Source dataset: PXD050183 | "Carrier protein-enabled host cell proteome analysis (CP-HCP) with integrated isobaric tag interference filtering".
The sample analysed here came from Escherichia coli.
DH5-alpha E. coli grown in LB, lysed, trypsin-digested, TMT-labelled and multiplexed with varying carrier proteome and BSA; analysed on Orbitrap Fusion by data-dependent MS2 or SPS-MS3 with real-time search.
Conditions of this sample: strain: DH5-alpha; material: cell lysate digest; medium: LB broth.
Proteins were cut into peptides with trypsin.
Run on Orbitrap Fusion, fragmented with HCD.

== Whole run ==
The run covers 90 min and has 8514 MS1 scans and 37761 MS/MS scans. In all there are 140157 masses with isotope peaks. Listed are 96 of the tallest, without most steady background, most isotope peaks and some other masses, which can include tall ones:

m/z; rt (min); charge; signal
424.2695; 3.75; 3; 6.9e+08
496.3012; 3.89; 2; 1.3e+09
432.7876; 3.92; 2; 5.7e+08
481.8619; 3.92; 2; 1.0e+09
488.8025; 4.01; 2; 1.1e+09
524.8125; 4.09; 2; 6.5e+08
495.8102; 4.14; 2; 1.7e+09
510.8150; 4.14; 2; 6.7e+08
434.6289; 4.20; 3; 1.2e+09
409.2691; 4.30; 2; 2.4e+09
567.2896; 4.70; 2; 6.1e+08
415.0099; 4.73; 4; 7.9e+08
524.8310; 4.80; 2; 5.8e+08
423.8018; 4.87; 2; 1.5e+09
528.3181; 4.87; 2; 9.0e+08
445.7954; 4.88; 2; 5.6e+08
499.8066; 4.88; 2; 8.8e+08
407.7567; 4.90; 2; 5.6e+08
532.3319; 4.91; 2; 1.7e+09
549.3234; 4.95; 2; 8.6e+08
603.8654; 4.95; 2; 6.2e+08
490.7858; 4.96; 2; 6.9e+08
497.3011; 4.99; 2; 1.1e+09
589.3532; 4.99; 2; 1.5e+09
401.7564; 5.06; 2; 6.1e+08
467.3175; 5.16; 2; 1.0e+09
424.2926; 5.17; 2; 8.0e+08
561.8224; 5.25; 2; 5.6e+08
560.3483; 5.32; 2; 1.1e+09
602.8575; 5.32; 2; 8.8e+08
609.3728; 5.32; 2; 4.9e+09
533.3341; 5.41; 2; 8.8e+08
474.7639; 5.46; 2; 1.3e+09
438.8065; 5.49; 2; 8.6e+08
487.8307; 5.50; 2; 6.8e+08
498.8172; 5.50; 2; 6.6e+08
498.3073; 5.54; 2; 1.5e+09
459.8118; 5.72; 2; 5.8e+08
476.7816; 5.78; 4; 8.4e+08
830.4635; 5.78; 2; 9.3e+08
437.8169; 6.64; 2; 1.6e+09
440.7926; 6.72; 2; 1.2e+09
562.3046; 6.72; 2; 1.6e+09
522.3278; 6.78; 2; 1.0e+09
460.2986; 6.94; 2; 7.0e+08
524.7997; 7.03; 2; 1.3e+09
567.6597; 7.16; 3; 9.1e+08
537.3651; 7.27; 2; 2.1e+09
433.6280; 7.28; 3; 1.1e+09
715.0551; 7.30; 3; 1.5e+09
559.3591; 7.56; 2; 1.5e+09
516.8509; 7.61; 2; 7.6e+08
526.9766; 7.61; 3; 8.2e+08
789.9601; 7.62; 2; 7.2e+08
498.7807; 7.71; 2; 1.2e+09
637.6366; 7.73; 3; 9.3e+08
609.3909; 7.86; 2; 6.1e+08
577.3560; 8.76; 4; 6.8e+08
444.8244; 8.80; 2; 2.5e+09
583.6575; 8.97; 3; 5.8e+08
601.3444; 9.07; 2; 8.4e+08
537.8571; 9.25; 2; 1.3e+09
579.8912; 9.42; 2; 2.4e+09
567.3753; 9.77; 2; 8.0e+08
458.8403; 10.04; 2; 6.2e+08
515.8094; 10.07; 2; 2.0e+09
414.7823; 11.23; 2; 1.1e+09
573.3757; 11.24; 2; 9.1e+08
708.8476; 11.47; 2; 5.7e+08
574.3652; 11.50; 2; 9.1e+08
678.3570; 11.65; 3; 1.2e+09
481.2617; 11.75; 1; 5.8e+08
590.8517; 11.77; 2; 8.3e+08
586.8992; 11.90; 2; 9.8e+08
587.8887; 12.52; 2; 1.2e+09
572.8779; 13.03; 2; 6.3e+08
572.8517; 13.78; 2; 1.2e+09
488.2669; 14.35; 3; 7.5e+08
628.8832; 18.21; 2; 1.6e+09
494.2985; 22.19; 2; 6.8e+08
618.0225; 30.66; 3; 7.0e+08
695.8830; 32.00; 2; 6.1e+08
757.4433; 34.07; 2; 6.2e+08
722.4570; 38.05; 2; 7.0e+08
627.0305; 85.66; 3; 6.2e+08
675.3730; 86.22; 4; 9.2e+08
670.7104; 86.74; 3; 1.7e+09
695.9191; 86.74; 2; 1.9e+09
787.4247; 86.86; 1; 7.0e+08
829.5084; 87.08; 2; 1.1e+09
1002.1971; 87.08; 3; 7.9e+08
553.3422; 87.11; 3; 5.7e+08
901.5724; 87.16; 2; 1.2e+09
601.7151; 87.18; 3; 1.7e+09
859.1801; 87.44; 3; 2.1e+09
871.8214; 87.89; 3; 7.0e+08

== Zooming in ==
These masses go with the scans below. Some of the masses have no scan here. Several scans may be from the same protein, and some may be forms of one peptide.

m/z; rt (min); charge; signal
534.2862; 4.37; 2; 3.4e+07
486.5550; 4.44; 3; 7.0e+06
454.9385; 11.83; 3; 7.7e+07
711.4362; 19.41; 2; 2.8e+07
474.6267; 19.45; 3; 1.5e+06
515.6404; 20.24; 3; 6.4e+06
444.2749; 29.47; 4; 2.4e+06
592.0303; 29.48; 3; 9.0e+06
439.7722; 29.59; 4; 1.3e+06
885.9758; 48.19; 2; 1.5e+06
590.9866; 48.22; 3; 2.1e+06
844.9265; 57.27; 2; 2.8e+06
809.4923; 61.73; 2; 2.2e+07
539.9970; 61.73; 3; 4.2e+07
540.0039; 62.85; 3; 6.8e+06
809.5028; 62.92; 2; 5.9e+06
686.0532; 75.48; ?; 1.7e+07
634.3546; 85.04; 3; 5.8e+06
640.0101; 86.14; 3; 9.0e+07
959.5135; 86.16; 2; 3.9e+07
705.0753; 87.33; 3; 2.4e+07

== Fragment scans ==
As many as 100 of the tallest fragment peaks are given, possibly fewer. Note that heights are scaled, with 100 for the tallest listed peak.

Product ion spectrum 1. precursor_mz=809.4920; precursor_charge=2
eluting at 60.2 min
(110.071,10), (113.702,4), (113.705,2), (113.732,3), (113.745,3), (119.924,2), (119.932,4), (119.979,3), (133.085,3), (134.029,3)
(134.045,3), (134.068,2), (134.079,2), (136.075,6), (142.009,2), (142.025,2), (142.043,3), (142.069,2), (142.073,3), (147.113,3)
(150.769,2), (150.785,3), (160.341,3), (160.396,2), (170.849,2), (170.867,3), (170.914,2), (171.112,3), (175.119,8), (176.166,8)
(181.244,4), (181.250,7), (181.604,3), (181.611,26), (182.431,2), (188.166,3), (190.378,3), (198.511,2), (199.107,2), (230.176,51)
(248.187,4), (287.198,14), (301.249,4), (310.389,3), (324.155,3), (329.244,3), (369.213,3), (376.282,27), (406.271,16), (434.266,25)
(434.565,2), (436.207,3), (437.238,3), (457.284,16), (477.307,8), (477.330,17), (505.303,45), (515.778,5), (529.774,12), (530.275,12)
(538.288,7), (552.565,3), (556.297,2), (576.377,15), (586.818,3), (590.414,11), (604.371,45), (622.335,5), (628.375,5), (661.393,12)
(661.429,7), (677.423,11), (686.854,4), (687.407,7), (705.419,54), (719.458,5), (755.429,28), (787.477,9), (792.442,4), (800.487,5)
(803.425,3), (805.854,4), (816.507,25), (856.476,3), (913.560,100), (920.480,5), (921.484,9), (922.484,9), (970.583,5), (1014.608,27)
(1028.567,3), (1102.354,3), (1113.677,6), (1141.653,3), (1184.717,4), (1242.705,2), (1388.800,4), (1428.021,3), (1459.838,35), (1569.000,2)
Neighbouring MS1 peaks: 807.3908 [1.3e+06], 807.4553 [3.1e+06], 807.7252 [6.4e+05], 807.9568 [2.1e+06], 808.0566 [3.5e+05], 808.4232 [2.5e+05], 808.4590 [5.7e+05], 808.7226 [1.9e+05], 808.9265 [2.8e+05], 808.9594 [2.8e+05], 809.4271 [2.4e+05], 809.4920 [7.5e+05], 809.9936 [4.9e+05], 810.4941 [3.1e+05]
ID: [TMT6plex]-GFAVTPPELTK[TMT6plex]
Estimated confidence: firm
Lower-ranked matches: none close
Fragment annotation:
* 376.28 = y1
* 477.33 = y2
* 590.41 = y3
* 719.46 = y4
* 816.51 = y5
* 913.56 = y6
* 457.28 = y6^2
* 1014.61 = y7
* 1113.68 = y8
* 1184.72 = y9
* 287.20 = b1
* 434.27 = b2
* 505.30 = b3
* 604.37 = b4
* 705.42 = b5
* 1028.57 = b8
* 1141.65 = b9
* 1242.71 = b10
* 687.41 = b5-H2O
* 406.27 = a2
* 477.31 = a3
* 576.38 = a4
* 677.42 = a5
* 800.49 = parent-H2O^2
* 171.11 = internal AV
* 199.11 = internal TP
* 324.16 = internal PPE
* 369.21 = internal AVTP
* 538.29 = internal PPELT

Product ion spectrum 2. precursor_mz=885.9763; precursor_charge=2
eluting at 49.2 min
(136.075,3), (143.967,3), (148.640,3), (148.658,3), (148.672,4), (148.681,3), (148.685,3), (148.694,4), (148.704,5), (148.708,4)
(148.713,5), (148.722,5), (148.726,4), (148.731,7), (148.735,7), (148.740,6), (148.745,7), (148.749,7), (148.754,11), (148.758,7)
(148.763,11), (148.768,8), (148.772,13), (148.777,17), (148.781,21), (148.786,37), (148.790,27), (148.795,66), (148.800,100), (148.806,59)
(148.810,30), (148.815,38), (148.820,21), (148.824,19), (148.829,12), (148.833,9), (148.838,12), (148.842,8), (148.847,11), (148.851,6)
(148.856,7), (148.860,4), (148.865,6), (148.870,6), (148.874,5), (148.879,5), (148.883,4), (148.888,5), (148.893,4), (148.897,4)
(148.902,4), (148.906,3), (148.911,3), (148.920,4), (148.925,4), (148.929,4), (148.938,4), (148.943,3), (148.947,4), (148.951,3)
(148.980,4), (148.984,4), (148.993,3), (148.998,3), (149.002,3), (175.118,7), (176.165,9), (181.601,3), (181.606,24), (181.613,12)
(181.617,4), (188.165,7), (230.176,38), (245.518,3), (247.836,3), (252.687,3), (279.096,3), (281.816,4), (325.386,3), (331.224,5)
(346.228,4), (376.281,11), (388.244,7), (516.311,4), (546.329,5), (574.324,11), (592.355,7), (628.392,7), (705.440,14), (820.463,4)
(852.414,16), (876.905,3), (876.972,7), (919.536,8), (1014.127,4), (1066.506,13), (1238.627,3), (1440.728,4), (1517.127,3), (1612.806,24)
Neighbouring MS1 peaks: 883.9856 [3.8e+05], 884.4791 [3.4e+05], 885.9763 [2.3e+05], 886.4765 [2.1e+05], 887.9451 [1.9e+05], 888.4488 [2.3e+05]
ID: [TMT6plex]-TGWYDVDLSEK[TMT6plex]
Estimated confidence: good
Lower-ranked matches: none close
Fragment annotation:
* 376.28 = y1
* 592.36 = y3
* 705.44 = y4
* 820.46 = y5
* 919.54 = y6
* 1440.73 = y10
* 331.22 = b1
* 388.24 = b2
* 574.32 = b3
* 852.41 = b5
* 1066.51 = b7
* 546.33 = a3
* 876.97 = parent-H2O^2
* 136.08 = immonium Y

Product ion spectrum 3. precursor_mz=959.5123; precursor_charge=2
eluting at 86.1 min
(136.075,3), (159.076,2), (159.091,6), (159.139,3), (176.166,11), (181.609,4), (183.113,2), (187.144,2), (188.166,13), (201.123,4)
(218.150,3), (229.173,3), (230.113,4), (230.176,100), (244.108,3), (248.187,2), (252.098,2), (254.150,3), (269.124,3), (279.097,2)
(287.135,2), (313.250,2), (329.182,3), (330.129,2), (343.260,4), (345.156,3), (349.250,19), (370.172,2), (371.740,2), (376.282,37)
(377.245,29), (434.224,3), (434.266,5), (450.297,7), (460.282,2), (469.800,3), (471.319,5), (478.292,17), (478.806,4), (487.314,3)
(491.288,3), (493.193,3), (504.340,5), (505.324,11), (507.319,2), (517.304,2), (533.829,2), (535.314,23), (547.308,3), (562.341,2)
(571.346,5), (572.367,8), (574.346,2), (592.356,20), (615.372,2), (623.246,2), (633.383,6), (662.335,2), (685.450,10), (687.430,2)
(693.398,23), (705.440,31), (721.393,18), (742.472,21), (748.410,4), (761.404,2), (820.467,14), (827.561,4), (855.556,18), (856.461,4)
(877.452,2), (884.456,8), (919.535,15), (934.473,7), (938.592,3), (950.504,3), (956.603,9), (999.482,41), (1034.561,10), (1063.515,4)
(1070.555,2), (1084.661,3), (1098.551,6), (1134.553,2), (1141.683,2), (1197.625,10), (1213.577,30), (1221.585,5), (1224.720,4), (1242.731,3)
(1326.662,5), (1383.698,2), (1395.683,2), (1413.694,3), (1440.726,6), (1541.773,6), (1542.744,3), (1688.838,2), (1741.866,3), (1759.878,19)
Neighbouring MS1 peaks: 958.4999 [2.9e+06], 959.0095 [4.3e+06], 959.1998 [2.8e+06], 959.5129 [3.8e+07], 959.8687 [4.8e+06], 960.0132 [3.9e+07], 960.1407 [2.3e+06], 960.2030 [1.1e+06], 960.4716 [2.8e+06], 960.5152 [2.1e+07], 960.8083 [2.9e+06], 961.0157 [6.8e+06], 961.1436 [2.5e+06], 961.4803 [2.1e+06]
Relative to scan 2, the neutral mass is about 147.07 Da heavier. Recurring here: scan 2's y1, y3, y4, y5, y6 and y10. Moved by the same mass: scan 2's b1 to 478.29 (b2 here), b2 to 535.31 (b3 here), b3 to 721.39 (b4 here), b5 to 999.48 (b6 here), b7 to 1213.58 (b8 here).
ID: [TMT6plex]-FTGWYDVDLSEK[TMT6plex]
Estimated confidence: firm
Lower-ranked matches: none close
Fragment annotation:
* 376.28 = y1
* 505.32 = y2
* 592.36 = y3
* 705.44 = y4
* 820.47 = y5
* 919.54 = y6
* 1034.56 = y7
* 1197.63 = y8
* 1383.70 = y9
* 1440.73 = y10
* 1541.77 = y11
* 377.25 = b1
* 478.29 = b2
* 535.31 = b3
* 721.39 = b4
* 884.46 = b5
* 999.48 = b6
* 1098.55 = b7
* 1213.58 = b8
* 1326.66 = b9
* 1413.69 = b10
* 1542.74 = b11
* 487.31 = y2-H2O
* 574.35 = y3-H2O
* 687.43 = y4-H2O
* 460.28 = b2-H2O
* 517.30 = b3-H2O
* 1395.68 = b10-H2O
* 349.25 = a1
* 450.30 = a2
* 507.32 = a3
* 693.40 = a4
* 856.46 = a5
* 1070.56 = a7
* 950.50 = parent-H2O^2
* 159.08 = internal TG
* 183.11 = internal LS-H2O
* 201.12 = internal LS
* 244.11 = internal GW
* 279.10 = internal YD
* 330.13 = internal DVD
* 345.16 = internal TGW
* 493.19 = internal YDVD
* 136.08 = immonium Y
* 159.09 = immonium W

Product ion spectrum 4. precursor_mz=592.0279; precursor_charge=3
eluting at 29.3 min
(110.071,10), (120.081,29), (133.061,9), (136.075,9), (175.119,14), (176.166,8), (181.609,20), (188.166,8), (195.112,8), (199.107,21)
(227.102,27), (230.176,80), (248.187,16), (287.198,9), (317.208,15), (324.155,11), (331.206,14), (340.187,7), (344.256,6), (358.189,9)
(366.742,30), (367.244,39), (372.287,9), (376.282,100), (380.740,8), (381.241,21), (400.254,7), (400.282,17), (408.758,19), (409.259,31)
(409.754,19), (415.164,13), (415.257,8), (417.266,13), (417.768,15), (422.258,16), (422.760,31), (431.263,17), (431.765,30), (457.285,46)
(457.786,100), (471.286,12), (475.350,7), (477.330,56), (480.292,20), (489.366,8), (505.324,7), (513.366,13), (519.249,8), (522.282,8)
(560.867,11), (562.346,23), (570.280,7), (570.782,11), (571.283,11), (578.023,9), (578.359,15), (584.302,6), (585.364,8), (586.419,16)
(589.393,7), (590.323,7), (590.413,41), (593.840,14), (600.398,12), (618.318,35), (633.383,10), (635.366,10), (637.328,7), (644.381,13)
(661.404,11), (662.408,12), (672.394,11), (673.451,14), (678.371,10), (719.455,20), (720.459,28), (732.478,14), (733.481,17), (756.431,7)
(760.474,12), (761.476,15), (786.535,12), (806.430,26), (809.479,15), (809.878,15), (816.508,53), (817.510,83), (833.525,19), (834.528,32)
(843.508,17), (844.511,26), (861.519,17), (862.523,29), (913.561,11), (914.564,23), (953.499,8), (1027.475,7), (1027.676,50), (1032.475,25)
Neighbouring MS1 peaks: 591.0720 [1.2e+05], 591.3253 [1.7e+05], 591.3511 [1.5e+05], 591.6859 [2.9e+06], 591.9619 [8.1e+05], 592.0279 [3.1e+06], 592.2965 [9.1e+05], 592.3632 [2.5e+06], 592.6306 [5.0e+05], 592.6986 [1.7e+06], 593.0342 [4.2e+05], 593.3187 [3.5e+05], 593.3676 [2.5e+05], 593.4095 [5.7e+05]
Relative to scan 1, the neutral mass is about 156.09 Da heavier. The peaks in common include that scan's y1, y2, y3, y4, y5, y6 and y6^2. Shifted by that mass: that scan's b3 to 661.40 (b4 here), b4 to 760.47 (b5 here), b5 to 861.52 (b6 here).
ID: [TMT6plex]-RGFAVTPPELTK[TMT6plex]
Estimated confidence: firm
Lower-ranked matches: none close
Fragment annotation:
* 376.28 = y1
* 477.33 = y2
* 590.41 = y3
* 719.46 = y4
* 816.51 = y5
* 408.76 = y5^2
* 913.56 = y6
* 457.29 = y6^2
* 661.40 = b4
* 331.21 = b4^2
* 760.47 = b5
* 380.74 = b5^2
* 861.52 = b6
* 431.26 = b6^2
* 287.20 = y3-NH3^2
* 644.38 = b4-NH3
* 843.51 = b6-H2O
* 422.26 = b6-H2O^2
* 732.48 = a5
* 833.53 = a6
* 324.16 = internal PPE
* 340.19 = internal PEL
* 120.08 = immonium F

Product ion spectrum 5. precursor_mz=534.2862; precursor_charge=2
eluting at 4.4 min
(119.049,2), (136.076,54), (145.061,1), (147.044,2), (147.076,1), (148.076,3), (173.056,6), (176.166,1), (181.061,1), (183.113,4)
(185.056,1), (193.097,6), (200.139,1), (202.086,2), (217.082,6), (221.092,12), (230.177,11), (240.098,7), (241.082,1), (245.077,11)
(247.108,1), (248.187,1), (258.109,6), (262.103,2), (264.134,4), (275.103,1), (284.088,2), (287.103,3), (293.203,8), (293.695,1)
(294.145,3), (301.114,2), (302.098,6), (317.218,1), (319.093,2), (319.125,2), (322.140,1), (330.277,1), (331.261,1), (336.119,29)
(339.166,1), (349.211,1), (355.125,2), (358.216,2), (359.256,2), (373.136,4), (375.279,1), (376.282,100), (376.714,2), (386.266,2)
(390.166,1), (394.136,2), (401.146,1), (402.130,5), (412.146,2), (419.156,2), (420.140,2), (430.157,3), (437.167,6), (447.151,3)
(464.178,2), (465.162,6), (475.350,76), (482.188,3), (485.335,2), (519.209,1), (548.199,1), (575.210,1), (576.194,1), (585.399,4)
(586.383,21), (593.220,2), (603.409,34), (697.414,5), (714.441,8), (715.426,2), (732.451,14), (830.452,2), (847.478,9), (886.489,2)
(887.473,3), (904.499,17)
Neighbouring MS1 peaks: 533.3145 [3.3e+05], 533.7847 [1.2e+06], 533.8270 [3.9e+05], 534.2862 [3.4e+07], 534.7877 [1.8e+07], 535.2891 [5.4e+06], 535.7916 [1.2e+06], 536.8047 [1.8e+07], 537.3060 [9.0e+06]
ID: YGDEQVK[TMT6plex]
Estimated confidence: firm
Lower-ranked matches: none close
Fragment annotation:
* 376.28 = y1
* 475.35 = y2
* 603.41 = y3
* 732.45 = y4
* 847.48 = y5
* 904.50 = y6
* 221.09 = b2
* 336.12 = b3
* 465.16 = b4
* 593.22 = b5
* 359.26 = y1-NH3
* 585.40 = y3-H2O
* 586.38 = y3-NH3
* 714.44 = y4-H2O
* 715.43 = y4-NH3
* 358.22 = y4-NH3^2
* 830.45 = y5-NH3
* 886.49 = y6-H2O
* 887.47 = y6-NH3
* 447.15 = b4-H2O
* 575.21 = b5-H2O
* 576.19 = b5-NH3
* 193.10 = a2
* 437.17 = a4
* 145.06 = internal GD-CO
* 173.06 = internal GD
* 217.08 = internal DE-CO
* 240.10 = internal EQ-H2O
* 245.08 = internal DE
* 258.11 = internal EQ
* 284.09 = internal GDE-H2O
* 302.10 = internal GDE
* 355.13 = internal DEQ-H2O
* 373.14 = internal DEQ
* 430.16 = internal GDEQ
* 136.08 = immonium Y

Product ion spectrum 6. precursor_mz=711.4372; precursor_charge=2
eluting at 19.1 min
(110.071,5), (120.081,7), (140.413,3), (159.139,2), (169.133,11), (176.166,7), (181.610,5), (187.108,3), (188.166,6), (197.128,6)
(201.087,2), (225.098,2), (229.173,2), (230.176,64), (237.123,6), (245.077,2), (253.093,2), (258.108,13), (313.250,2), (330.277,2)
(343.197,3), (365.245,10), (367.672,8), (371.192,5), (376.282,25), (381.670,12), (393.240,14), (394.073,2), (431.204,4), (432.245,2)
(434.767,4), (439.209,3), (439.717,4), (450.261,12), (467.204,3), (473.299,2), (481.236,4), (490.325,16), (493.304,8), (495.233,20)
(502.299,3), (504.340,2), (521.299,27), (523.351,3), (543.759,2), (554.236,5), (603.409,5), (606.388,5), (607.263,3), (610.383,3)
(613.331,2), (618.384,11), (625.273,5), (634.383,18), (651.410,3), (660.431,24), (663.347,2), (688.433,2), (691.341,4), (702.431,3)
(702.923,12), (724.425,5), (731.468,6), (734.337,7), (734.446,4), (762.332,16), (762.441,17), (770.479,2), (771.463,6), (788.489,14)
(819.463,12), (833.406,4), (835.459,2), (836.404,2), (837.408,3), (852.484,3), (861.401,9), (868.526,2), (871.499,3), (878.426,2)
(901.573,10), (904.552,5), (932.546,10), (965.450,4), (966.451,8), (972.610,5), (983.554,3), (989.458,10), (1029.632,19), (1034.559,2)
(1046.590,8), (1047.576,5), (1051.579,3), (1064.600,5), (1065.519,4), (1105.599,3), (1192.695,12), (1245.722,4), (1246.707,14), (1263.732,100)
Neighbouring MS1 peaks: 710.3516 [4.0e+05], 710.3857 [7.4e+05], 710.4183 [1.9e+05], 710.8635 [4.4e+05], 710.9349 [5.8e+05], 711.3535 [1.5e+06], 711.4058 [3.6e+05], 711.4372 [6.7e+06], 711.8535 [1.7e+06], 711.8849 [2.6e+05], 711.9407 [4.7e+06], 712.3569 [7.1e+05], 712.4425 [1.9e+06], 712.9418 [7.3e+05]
ID: [TMT6plex]-YGALQGLNK[TMT6plex]
Estimated confidence: firm
Lower-ranked matches: none close
Fragment annotation:
* 376.28 = y1
* 490.33 = y2
* 603.41 = y3
* 660.43 = y4
* 788.49 = y5
* 901.57 = y6
* 972.61 = y7
* 1029.63 = y8
* 393.24 = b1
* 450.26 = b2
* 521.30 = b3
* 634.38 = b4
* 762.44 = b5
* 819.46 = b6
* 932.55 = b7
* 1046.59 = b8
* 473.30 = y2-NH3
* 771.46 = y5-NH3
* 432.25 = b2-H2O
* 365.25 = a1
* 493.30 = a3
* 606.39 = a4
* 734.45 = a5
* 904.55 = a7
* 702.43 = parent-H2O^2
* 702.92 = parent-NH3^2

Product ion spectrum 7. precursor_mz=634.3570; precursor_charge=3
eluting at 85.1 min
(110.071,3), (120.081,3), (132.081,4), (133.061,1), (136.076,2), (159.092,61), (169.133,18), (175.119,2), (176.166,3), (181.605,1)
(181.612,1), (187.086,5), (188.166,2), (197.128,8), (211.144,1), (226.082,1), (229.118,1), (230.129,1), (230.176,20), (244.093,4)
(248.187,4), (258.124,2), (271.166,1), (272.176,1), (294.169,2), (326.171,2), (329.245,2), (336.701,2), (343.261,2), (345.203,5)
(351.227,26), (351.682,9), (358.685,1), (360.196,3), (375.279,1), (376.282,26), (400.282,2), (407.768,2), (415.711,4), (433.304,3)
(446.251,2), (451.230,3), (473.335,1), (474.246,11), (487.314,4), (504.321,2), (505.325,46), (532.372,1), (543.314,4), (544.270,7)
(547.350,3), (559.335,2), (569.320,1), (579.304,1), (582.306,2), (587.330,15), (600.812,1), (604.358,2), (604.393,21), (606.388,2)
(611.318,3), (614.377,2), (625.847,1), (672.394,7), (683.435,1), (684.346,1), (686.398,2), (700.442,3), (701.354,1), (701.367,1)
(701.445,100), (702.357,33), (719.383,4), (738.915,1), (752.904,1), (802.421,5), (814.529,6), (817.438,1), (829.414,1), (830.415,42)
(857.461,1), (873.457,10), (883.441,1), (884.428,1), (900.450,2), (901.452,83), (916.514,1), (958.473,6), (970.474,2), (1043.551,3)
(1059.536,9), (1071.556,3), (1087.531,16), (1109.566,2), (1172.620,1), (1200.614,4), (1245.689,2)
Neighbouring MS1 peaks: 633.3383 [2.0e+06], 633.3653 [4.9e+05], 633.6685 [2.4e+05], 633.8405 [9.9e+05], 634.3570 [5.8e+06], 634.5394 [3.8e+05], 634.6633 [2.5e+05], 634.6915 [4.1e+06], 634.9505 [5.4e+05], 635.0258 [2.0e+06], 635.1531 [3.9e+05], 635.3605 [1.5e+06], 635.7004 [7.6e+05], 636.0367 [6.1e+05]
ID: [TMT6plex]-DELDQAWLPVEK[TMT6plex]
Estimated confidence: firm
Lower-ranked matches: none close
Fragment annotation:
* 376.28 = y1
* 505.33 = y2
* 604.39 = y3
* 701.45 = y4
* 351.23 = y4^2
* 814.53 = y5
* 407.77 = y5^2
* 345.20 = b1
* 474.25 = b2
* 587.33 = b3
* 702.36 = b4
* 830.42 = b5
* 901.45 = b6
* 1087.53 = b7
* 1200.61 = b8
* 487.31 = y2-H2O
* 683.44 = y4-H2O
* 569.32 = b3-H2O
* 684.35 = b4-H2O
* 883.44 = b6-H2O
* 884.43 = b6-NH3
* 446.25 = a2
* 559.34 = a3
* 802.42 = a5
* 873.46 = a6
* 1059.54 = a7
* 1172.62 = a8
* 169.13 = internal PV-CO
* 197.13 = internal PV
* 211.14 = internal LP
* 229.12 = internal LD
* 230.13 = internal AW-CO
* 244.09 = internal DQ
* 258.12 = internal AW
* 326.17 = internal PVE
* 159.09 = immonium W

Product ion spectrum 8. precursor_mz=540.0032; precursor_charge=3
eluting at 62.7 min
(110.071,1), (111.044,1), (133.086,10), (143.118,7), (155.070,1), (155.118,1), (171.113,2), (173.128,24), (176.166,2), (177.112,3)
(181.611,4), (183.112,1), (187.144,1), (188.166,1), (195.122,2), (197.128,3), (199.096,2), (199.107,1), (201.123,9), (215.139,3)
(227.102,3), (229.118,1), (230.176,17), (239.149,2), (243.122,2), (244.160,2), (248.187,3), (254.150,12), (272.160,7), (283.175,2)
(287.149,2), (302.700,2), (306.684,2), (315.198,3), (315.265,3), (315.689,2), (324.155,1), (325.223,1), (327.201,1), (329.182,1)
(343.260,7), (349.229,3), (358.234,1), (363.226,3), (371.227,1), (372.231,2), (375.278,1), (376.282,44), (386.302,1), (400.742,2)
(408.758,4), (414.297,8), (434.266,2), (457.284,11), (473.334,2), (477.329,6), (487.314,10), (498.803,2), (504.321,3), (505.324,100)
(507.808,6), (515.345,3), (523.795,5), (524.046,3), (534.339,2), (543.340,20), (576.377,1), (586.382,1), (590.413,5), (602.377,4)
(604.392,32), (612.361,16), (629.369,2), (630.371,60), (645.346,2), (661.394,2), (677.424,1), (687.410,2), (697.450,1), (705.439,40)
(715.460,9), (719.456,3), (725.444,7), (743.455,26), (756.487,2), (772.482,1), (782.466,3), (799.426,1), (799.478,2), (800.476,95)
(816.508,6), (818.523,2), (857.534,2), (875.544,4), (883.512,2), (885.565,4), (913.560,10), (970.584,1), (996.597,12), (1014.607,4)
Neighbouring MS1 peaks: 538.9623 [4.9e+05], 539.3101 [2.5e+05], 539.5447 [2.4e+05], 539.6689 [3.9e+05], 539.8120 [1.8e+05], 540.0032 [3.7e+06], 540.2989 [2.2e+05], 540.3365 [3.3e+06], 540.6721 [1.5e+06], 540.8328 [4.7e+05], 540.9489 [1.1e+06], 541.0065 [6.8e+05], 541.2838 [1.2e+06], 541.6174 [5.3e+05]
Same neutral mass as scan 1, at another charge, but 3 min later. Recurring here: that scan's y1, y2, y3, y4, y5, y6, y6^2 and y7.
ID: [TMT6plex]-GFAVTPPELTK[TMT6plex]
Estimated confidence: good
Lower-ranked matches: none close
Fragment annotation:
* 376.28 = y1
* 477.33 = y2
* 590.41 = y3
* 719.46 = y4
* 816.51 = y5
* 408.76 = y5^2
* 913.56 = y6
* 457.28 = y6^2
* 1014.61 = y7
* 507.81 = y7^2
* 434.27 = b2
* 799.48 = y5-NH3
* 996.60 = y7-H2O
* 498.80 = y7-H2O^2
* 687.41 = b5-H2O

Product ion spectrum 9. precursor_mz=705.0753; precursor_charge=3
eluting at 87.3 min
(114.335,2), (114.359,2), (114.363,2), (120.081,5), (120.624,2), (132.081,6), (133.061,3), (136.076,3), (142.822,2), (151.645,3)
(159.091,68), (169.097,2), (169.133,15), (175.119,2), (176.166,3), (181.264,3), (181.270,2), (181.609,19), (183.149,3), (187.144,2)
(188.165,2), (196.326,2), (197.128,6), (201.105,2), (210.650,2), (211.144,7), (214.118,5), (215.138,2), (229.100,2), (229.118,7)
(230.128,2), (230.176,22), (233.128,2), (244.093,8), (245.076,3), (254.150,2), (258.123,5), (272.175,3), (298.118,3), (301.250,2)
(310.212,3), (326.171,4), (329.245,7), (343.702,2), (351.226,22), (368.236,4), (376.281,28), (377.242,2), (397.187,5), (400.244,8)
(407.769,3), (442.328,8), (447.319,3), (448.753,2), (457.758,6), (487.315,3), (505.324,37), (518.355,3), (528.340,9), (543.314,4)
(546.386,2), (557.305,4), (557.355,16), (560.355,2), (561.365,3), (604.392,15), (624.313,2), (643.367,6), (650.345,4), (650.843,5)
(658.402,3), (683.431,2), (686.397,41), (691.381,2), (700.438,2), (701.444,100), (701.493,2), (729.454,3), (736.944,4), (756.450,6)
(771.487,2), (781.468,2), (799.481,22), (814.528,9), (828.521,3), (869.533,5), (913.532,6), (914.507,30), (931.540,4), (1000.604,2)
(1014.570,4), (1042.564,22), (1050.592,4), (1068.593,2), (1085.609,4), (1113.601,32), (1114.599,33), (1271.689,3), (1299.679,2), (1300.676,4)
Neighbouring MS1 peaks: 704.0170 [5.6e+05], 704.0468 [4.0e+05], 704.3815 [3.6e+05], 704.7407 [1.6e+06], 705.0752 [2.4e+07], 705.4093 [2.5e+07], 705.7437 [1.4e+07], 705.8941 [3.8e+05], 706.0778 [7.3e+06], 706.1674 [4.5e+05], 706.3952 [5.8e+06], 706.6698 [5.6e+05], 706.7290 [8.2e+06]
Against scan 7, the neutral mass is about 212.15 Da heavier. Shared peaks include that scan's y1, y2, y3, y4, y4^2, y5 and y5^2. Moved by the same mass: scan 7's b1 to 557.36 (b3 here), b2 to 686.40 (b4 here), b3 to 799.48 (b5 here), b4 to 914.51 (b6 here), b5 to 1042.56 (b7 here).
ID: [TMT6plex]-VLDELDQAWLPVEK[TMT6plex]
Estimated confidence: firm
Lower-ranked matches: none close
Fragment annotation:
* 376.28 = y1
* 505.32 = y2
* 604.39 = y3
* 701.44 = y4
* 351.23 = y4^2
* 814.53 = y5
* 407.77 = y5^2
* 1000.60 = y6
* 329.25 = b1
* 442.33 = b2
* 557.36 = b3
* 686.40 = b4
* 799.48 = b5
* 914.51 = b6
* 1042.56 = b7
* 1113.60 = b8
* 1299.68 = b9
* 487.32 = y2-H2O
* 683.43 = y4-H2O
* 781.47 = b5-H2O
* 301.25 = a1
* 658.40 = a4
* 771.49 = a5
* 1014.57 = a7
* 1085.61 = a8
* 1271.69 = a9
* 169.13 = internal PV-CO
* 183.15 = internal LP-CO
* 197.13 = internal PV
* 211.14 = internal LP
* 229.12 = internal LD
* 230.13 = internal AW-CO
* 244.09 = internal DQ
* 245.08 = internal DE
* 258.12 = internal AW
* 310.21 = internal LPV
* 326.17 = internal PVE
* 159.09 = immonium W
* 1114.60 = b8 isotope
* 1300.68 = b9 isotope

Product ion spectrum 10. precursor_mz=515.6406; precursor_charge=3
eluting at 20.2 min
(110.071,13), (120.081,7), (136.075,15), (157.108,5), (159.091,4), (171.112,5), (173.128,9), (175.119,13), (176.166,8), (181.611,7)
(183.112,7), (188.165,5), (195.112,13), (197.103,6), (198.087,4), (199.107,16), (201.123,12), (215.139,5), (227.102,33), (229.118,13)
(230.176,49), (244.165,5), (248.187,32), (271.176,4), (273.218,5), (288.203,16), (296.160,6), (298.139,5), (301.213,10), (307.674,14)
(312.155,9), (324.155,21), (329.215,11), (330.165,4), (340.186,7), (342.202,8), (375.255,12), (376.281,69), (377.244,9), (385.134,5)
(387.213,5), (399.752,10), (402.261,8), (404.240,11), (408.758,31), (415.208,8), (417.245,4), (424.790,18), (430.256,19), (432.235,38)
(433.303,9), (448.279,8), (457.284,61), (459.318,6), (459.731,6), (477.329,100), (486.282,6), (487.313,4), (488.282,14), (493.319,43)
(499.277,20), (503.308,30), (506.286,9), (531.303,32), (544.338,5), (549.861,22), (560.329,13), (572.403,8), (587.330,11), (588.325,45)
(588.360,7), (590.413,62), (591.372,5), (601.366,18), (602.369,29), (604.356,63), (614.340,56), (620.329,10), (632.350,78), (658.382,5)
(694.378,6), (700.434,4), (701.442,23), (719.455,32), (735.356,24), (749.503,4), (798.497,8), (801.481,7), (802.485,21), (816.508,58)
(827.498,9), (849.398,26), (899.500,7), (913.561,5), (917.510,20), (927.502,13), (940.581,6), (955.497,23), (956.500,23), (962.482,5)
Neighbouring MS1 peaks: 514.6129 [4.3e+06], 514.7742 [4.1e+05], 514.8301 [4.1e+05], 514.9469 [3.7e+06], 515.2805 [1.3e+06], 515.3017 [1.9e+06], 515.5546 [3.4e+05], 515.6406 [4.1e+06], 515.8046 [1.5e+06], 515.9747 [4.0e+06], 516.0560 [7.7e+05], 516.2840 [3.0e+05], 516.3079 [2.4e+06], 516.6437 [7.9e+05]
Against scan 4, this peptide measures about 229.16 Da lighter. Recurring here: scan 4's y1, y2, y3, y4, y5, y5^2, y6 and y6^2. Shifted by that mass: scan 4's b4 to 432.24, b5 to 531.30, b6 to 632.35.
ID: RGFAVTPPELTK[TMT6plex]
Estimated confidence: firm
Lower-ranked matches: none close
Fragment annotation:
* 376.28 = y1
* 477.33 = y2
* 590.41 = y3
* 719.46 = y4
* 816.51 = y5
* 408.76 = y5^2
* 913.56 = y6
* 457.28 = y6^2
* 432.24 = b4
* 531.30 = b5
* 632.35 = b6
* 955.50 = b9
* 459.32 = y2-H2O
* 572.40 = y3-H2O
* 701.44 = y4-H2O
* 798.50 = y5-H2O
* 399.75 = y5-H2O^2
* 448.28 = y6-H2O^2
* 197.10 = b2-NH3
* 415.21 = b4-NH3
* 614.34 = b6-H2O
* 307.67 = b6-H2O^2
* 404.24 = a4
* 503.31 = a5
* 604.36 = a6
* 171.11 = internal AV
* 173.13 = internal VT-CO
* 183.11 = internal VT-H2O
* 195.11 = internal PP
* 199.11 = internal TP
* 201.12 = internal VT
* 215.14 = internal LT
* 227.10 = internal PE
* 296.16 = internal TPP
* 324.16 = internal PPE
* 340.19 = internal PEL
* 120.08 = immonium F
* 956.50 = b9 isotope

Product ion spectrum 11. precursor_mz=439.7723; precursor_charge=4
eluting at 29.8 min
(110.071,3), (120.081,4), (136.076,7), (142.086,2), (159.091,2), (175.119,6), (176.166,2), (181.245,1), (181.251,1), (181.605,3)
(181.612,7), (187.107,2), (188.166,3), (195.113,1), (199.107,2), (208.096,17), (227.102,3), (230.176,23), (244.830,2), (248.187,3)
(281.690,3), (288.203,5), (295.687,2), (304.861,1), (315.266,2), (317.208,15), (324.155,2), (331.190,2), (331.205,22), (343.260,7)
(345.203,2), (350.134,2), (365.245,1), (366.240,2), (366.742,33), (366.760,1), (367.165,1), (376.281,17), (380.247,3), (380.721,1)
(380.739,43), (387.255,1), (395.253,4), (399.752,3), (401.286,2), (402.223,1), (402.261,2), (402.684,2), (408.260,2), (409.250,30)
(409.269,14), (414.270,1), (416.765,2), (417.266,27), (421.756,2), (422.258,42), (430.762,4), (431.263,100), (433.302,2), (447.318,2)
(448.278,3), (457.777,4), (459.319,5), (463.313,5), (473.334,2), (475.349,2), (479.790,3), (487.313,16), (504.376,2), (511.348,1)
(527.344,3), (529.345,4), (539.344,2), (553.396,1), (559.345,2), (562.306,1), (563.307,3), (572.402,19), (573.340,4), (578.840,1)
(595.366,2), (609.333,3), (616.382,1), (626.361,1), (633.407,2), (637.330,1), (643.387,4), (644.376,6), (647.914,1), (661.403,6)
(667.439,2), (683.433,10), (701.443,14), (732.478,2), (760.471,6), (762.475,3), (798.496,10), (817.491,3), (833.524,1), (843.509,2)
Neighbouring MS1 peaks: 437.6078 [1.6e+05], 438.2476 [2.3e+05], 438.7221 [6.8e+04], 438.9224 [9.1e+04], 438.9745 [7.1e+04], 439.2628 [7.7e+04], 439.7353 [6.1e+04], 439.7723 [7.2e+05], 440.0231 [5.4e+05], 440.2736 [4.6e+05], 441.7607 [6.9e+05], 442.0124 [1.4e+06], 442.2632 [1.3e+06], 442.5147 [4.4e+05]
Compared with scan 4, the neutral mass is about 18.00 Da lighter. Recurring here: scan 4's b4, b4^2, b5, b5^2, b6^2 and y1. Moved by the same mass, divided by the ion's charge: scan 4's y2 to 459.32, y3 to 572.40, y4 to 701.44, y5 to 798.50, y5^2 to 399.75.
ID: [TMT6plex]-RGFAVTPPELT[Dehydrated]K[TMT6plex]
Estimated confidence: good
Lower-ranked matches: none close
Fragment annotation:
* 376.28 = y1
* 459.32 = y2
* 572.40 = y3
* 701.44 = y4
* 798.50 = y5
* 399.75 = y5^2
* 448.28 = y6^2
* 295.69 = b3^2
* 661.40 = b4
* 331.21 = b4^2
* 760.47 = b5
* 380.74 = b5^2
* 431.26 = b6^2
* 479.79 = b7^2
* 683.43 = y4-H2O
* 573.34 = b3-NH3
* 643.39 = b4-H2O
* 644.38 = b4-NH3
* 843.51 = b6-H2O
* 422.26 = b6-H2O^2
* 633.41 = a4
* 732.48 = a5
* 195.11 = internal PP
* 199.11 = internal TP
* 227.10 = internal PE
* 324.16 = internal PPE
* 120.08 = immonium F

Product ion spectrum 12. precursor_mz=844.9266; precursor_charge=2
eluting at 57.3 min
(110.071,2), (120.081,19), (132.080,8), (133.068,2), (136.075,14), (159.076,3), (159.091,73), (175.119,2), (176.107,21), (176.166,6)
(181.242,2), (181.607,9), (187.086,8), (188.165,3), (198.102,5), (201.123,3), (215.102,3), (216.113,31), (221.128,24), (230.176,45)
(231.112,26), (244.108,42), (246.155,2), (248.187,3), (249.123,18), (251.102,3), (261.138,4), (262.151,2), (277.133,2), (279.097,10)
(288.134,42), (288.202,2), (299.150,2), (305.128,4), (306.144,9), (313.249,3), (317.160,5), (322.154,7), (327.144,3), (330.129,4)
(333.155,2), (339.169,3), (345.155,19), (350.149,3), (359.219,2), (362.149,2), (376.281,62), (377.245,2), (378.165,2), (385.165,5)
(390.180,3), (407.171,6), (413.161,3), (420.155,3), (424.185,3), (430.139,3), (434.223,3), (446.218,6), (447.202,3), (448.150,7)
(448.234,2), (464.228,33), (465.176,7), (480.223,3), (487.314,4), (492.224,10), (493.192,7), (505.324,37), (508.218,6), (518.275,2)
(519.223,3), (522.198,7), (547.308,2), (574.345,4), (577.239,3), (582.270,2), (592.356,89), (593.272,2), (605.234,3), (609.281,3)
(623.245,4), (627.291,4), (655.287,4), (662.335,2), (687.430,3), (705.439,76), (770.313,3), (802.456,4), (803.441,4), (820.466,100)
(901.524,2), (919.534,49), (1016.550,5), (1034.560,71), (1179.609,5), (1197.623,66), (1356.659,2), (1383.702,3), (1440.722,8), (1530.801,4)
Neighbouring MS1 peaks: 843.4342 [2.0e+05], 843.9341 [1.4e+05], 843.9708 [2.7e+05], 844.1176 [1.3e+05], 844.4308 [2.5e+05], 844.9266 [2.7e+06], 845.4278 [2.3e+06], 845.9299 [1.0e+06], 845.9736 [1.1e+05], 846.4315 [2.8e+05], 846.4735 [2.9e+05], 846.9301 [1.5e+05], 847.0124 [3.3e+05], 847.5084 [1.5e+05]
Compared with scan 3, the neutral mass is about 229.17 Da lighter. Recurring here: that scan's y3, y4, y5, y6, y7, y8, y9 and y10. Moved by the same mass: that scan's b2 to 249.12, b3 to 306.14, b4 to 492.22, b5 to 655.29, b6 to 770.31.
ID: FTGWYDVDLSEK[TMT6plex]
Estimated confidence: firm
Lower-ranked matches: none close
Fragment annotation:
* 376.28 = y1
* 505.32 = y2
* 592.36 = y3
* 705.44 = y4
* 820.47 = y5
* 919.53 = y6
* 1034.56 = y7
* 1197.62 = y8
* 1383.70 = y9
* 1440.72 = y10
* 249.12 = b2
* 306.14 = b3
* 492.22 = b4
* 655.29 = b5
* 770.31 = b6
* 487.31 = y2-H2O
* 574.35 = y3-H2O
* 687.43 = y4-H2O
* 802.46 = y5-H2O
* 803.44 = y5-NH3
* 901.52 = y6-H2O
* 1016.55 = y7-H2O
* 1179.61 = y8-H2O
* 231.11 = b2-H2O
* 288.13 = b3-H2O
* 221.13 = a2
* 464.23 = a4
* 627.29 = a5
* 159.08 = internal TG
* 201.12 = internal LS
* 215.10 = internal DV
* 216.11 = internal GW-CO
* 244.11 = internal GW
* 251.10 = internal YD-CO
* 279.10 = internal YD
* 322.15 = internal WY-CO
* 327.14 = internal TGW-H2O
* 330.13 = internal DVD
* 345.16 = internal TGW
* 350.15 = internal WY
* 378.17 = internal YDV
* 407.17 = internal GWY
* 465.18 = internal WYD
* 493.19 = internal YDVD
* 508.22 = internal TGWY
* 522.20 = internal GWYD
* 120.08 = immonium F
* 136.08 = immonium Y
* 159.09 = immonium W

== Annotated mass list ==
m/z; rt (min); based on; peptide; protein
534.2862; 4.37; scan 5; YGDEQVK[TMT6plex]; gpmA
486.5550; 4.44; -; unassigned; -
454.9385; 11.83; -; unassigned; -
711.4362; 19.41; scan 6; [TMT6plex]-YGALQGLNK[TMT6plex]; gpmA
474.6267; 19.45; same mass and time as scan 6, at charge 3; [TMT6plex]-YGALQGLNK[TMT6plex]; gpmA
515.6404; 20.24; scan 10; RGFAVTPPELTK[TMT6plex]; gpmA
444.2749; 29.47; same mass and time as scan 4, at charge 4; [TMT6plex]-RGFAVTPPELTK[TMT6plex]; gpmA
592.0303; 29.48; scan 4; [TMT6plex]-RGFAVTPPELTK[TMT6plex]; gpmA
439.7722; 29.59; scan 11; [TMT6plex]-RGFAVTPPELT[Dehydrated]K[TMT6plex]; gpmA
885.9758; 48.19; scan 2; [TMT6plex]-TGWYDVDLSEK[TMT6plex]; gpmA
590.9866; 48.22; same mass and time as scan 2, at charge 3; [TMT6plex]-TGWYDVDLSEK[TMT6plex]; gpmA
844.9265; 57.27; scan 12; FTGWYDVDLSEK[TMT6plex]; gpmA
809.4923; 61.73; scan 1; [TMT6plex]-GFAVTPPELTK[TMT6plex]; gpmA
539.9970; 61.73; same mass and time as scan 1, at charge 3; [TMT6plex]-GFAVTPPELTK[TMT6plex]; gpmA
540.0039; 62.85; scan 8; [TMT6plex]-GFAVTPPELTK[TMT6plex]; gpmA
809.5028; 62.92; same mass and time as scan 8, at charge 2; [TMT6plex]-GFAVTPPELTK[TMT6plex]; gpmA
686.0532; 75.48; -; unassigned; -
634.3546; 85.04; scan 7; [TMT6plex]-DELDQAWLPVEK[TMT6plex]; gpmA
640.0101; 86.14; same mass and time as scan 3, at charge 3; [TMT6plex]-FTGWYDVDLSEK[TMT6plex]; gpmA
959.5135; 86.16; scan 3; [TMT6plex]-FTGWYDVDLSEK[TMT6plex]; gpmA
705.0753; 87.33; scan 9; [TMT6plex]-VLDELDQAWLPVEK[TMT6plex]; gpmA

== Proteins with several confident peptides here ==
- Scans 1, 2, 3, 4, 5, 6, 7, 8, 9, 10, 11 and 12: 8 peptides of 2,3-bisphosphoglycerate-dependent phosphoglycerate mutase (gpmA, P62709). These scans cover residues 22-33, 70-83, 92-100, 107-113 and 117-128 of its 250 residues.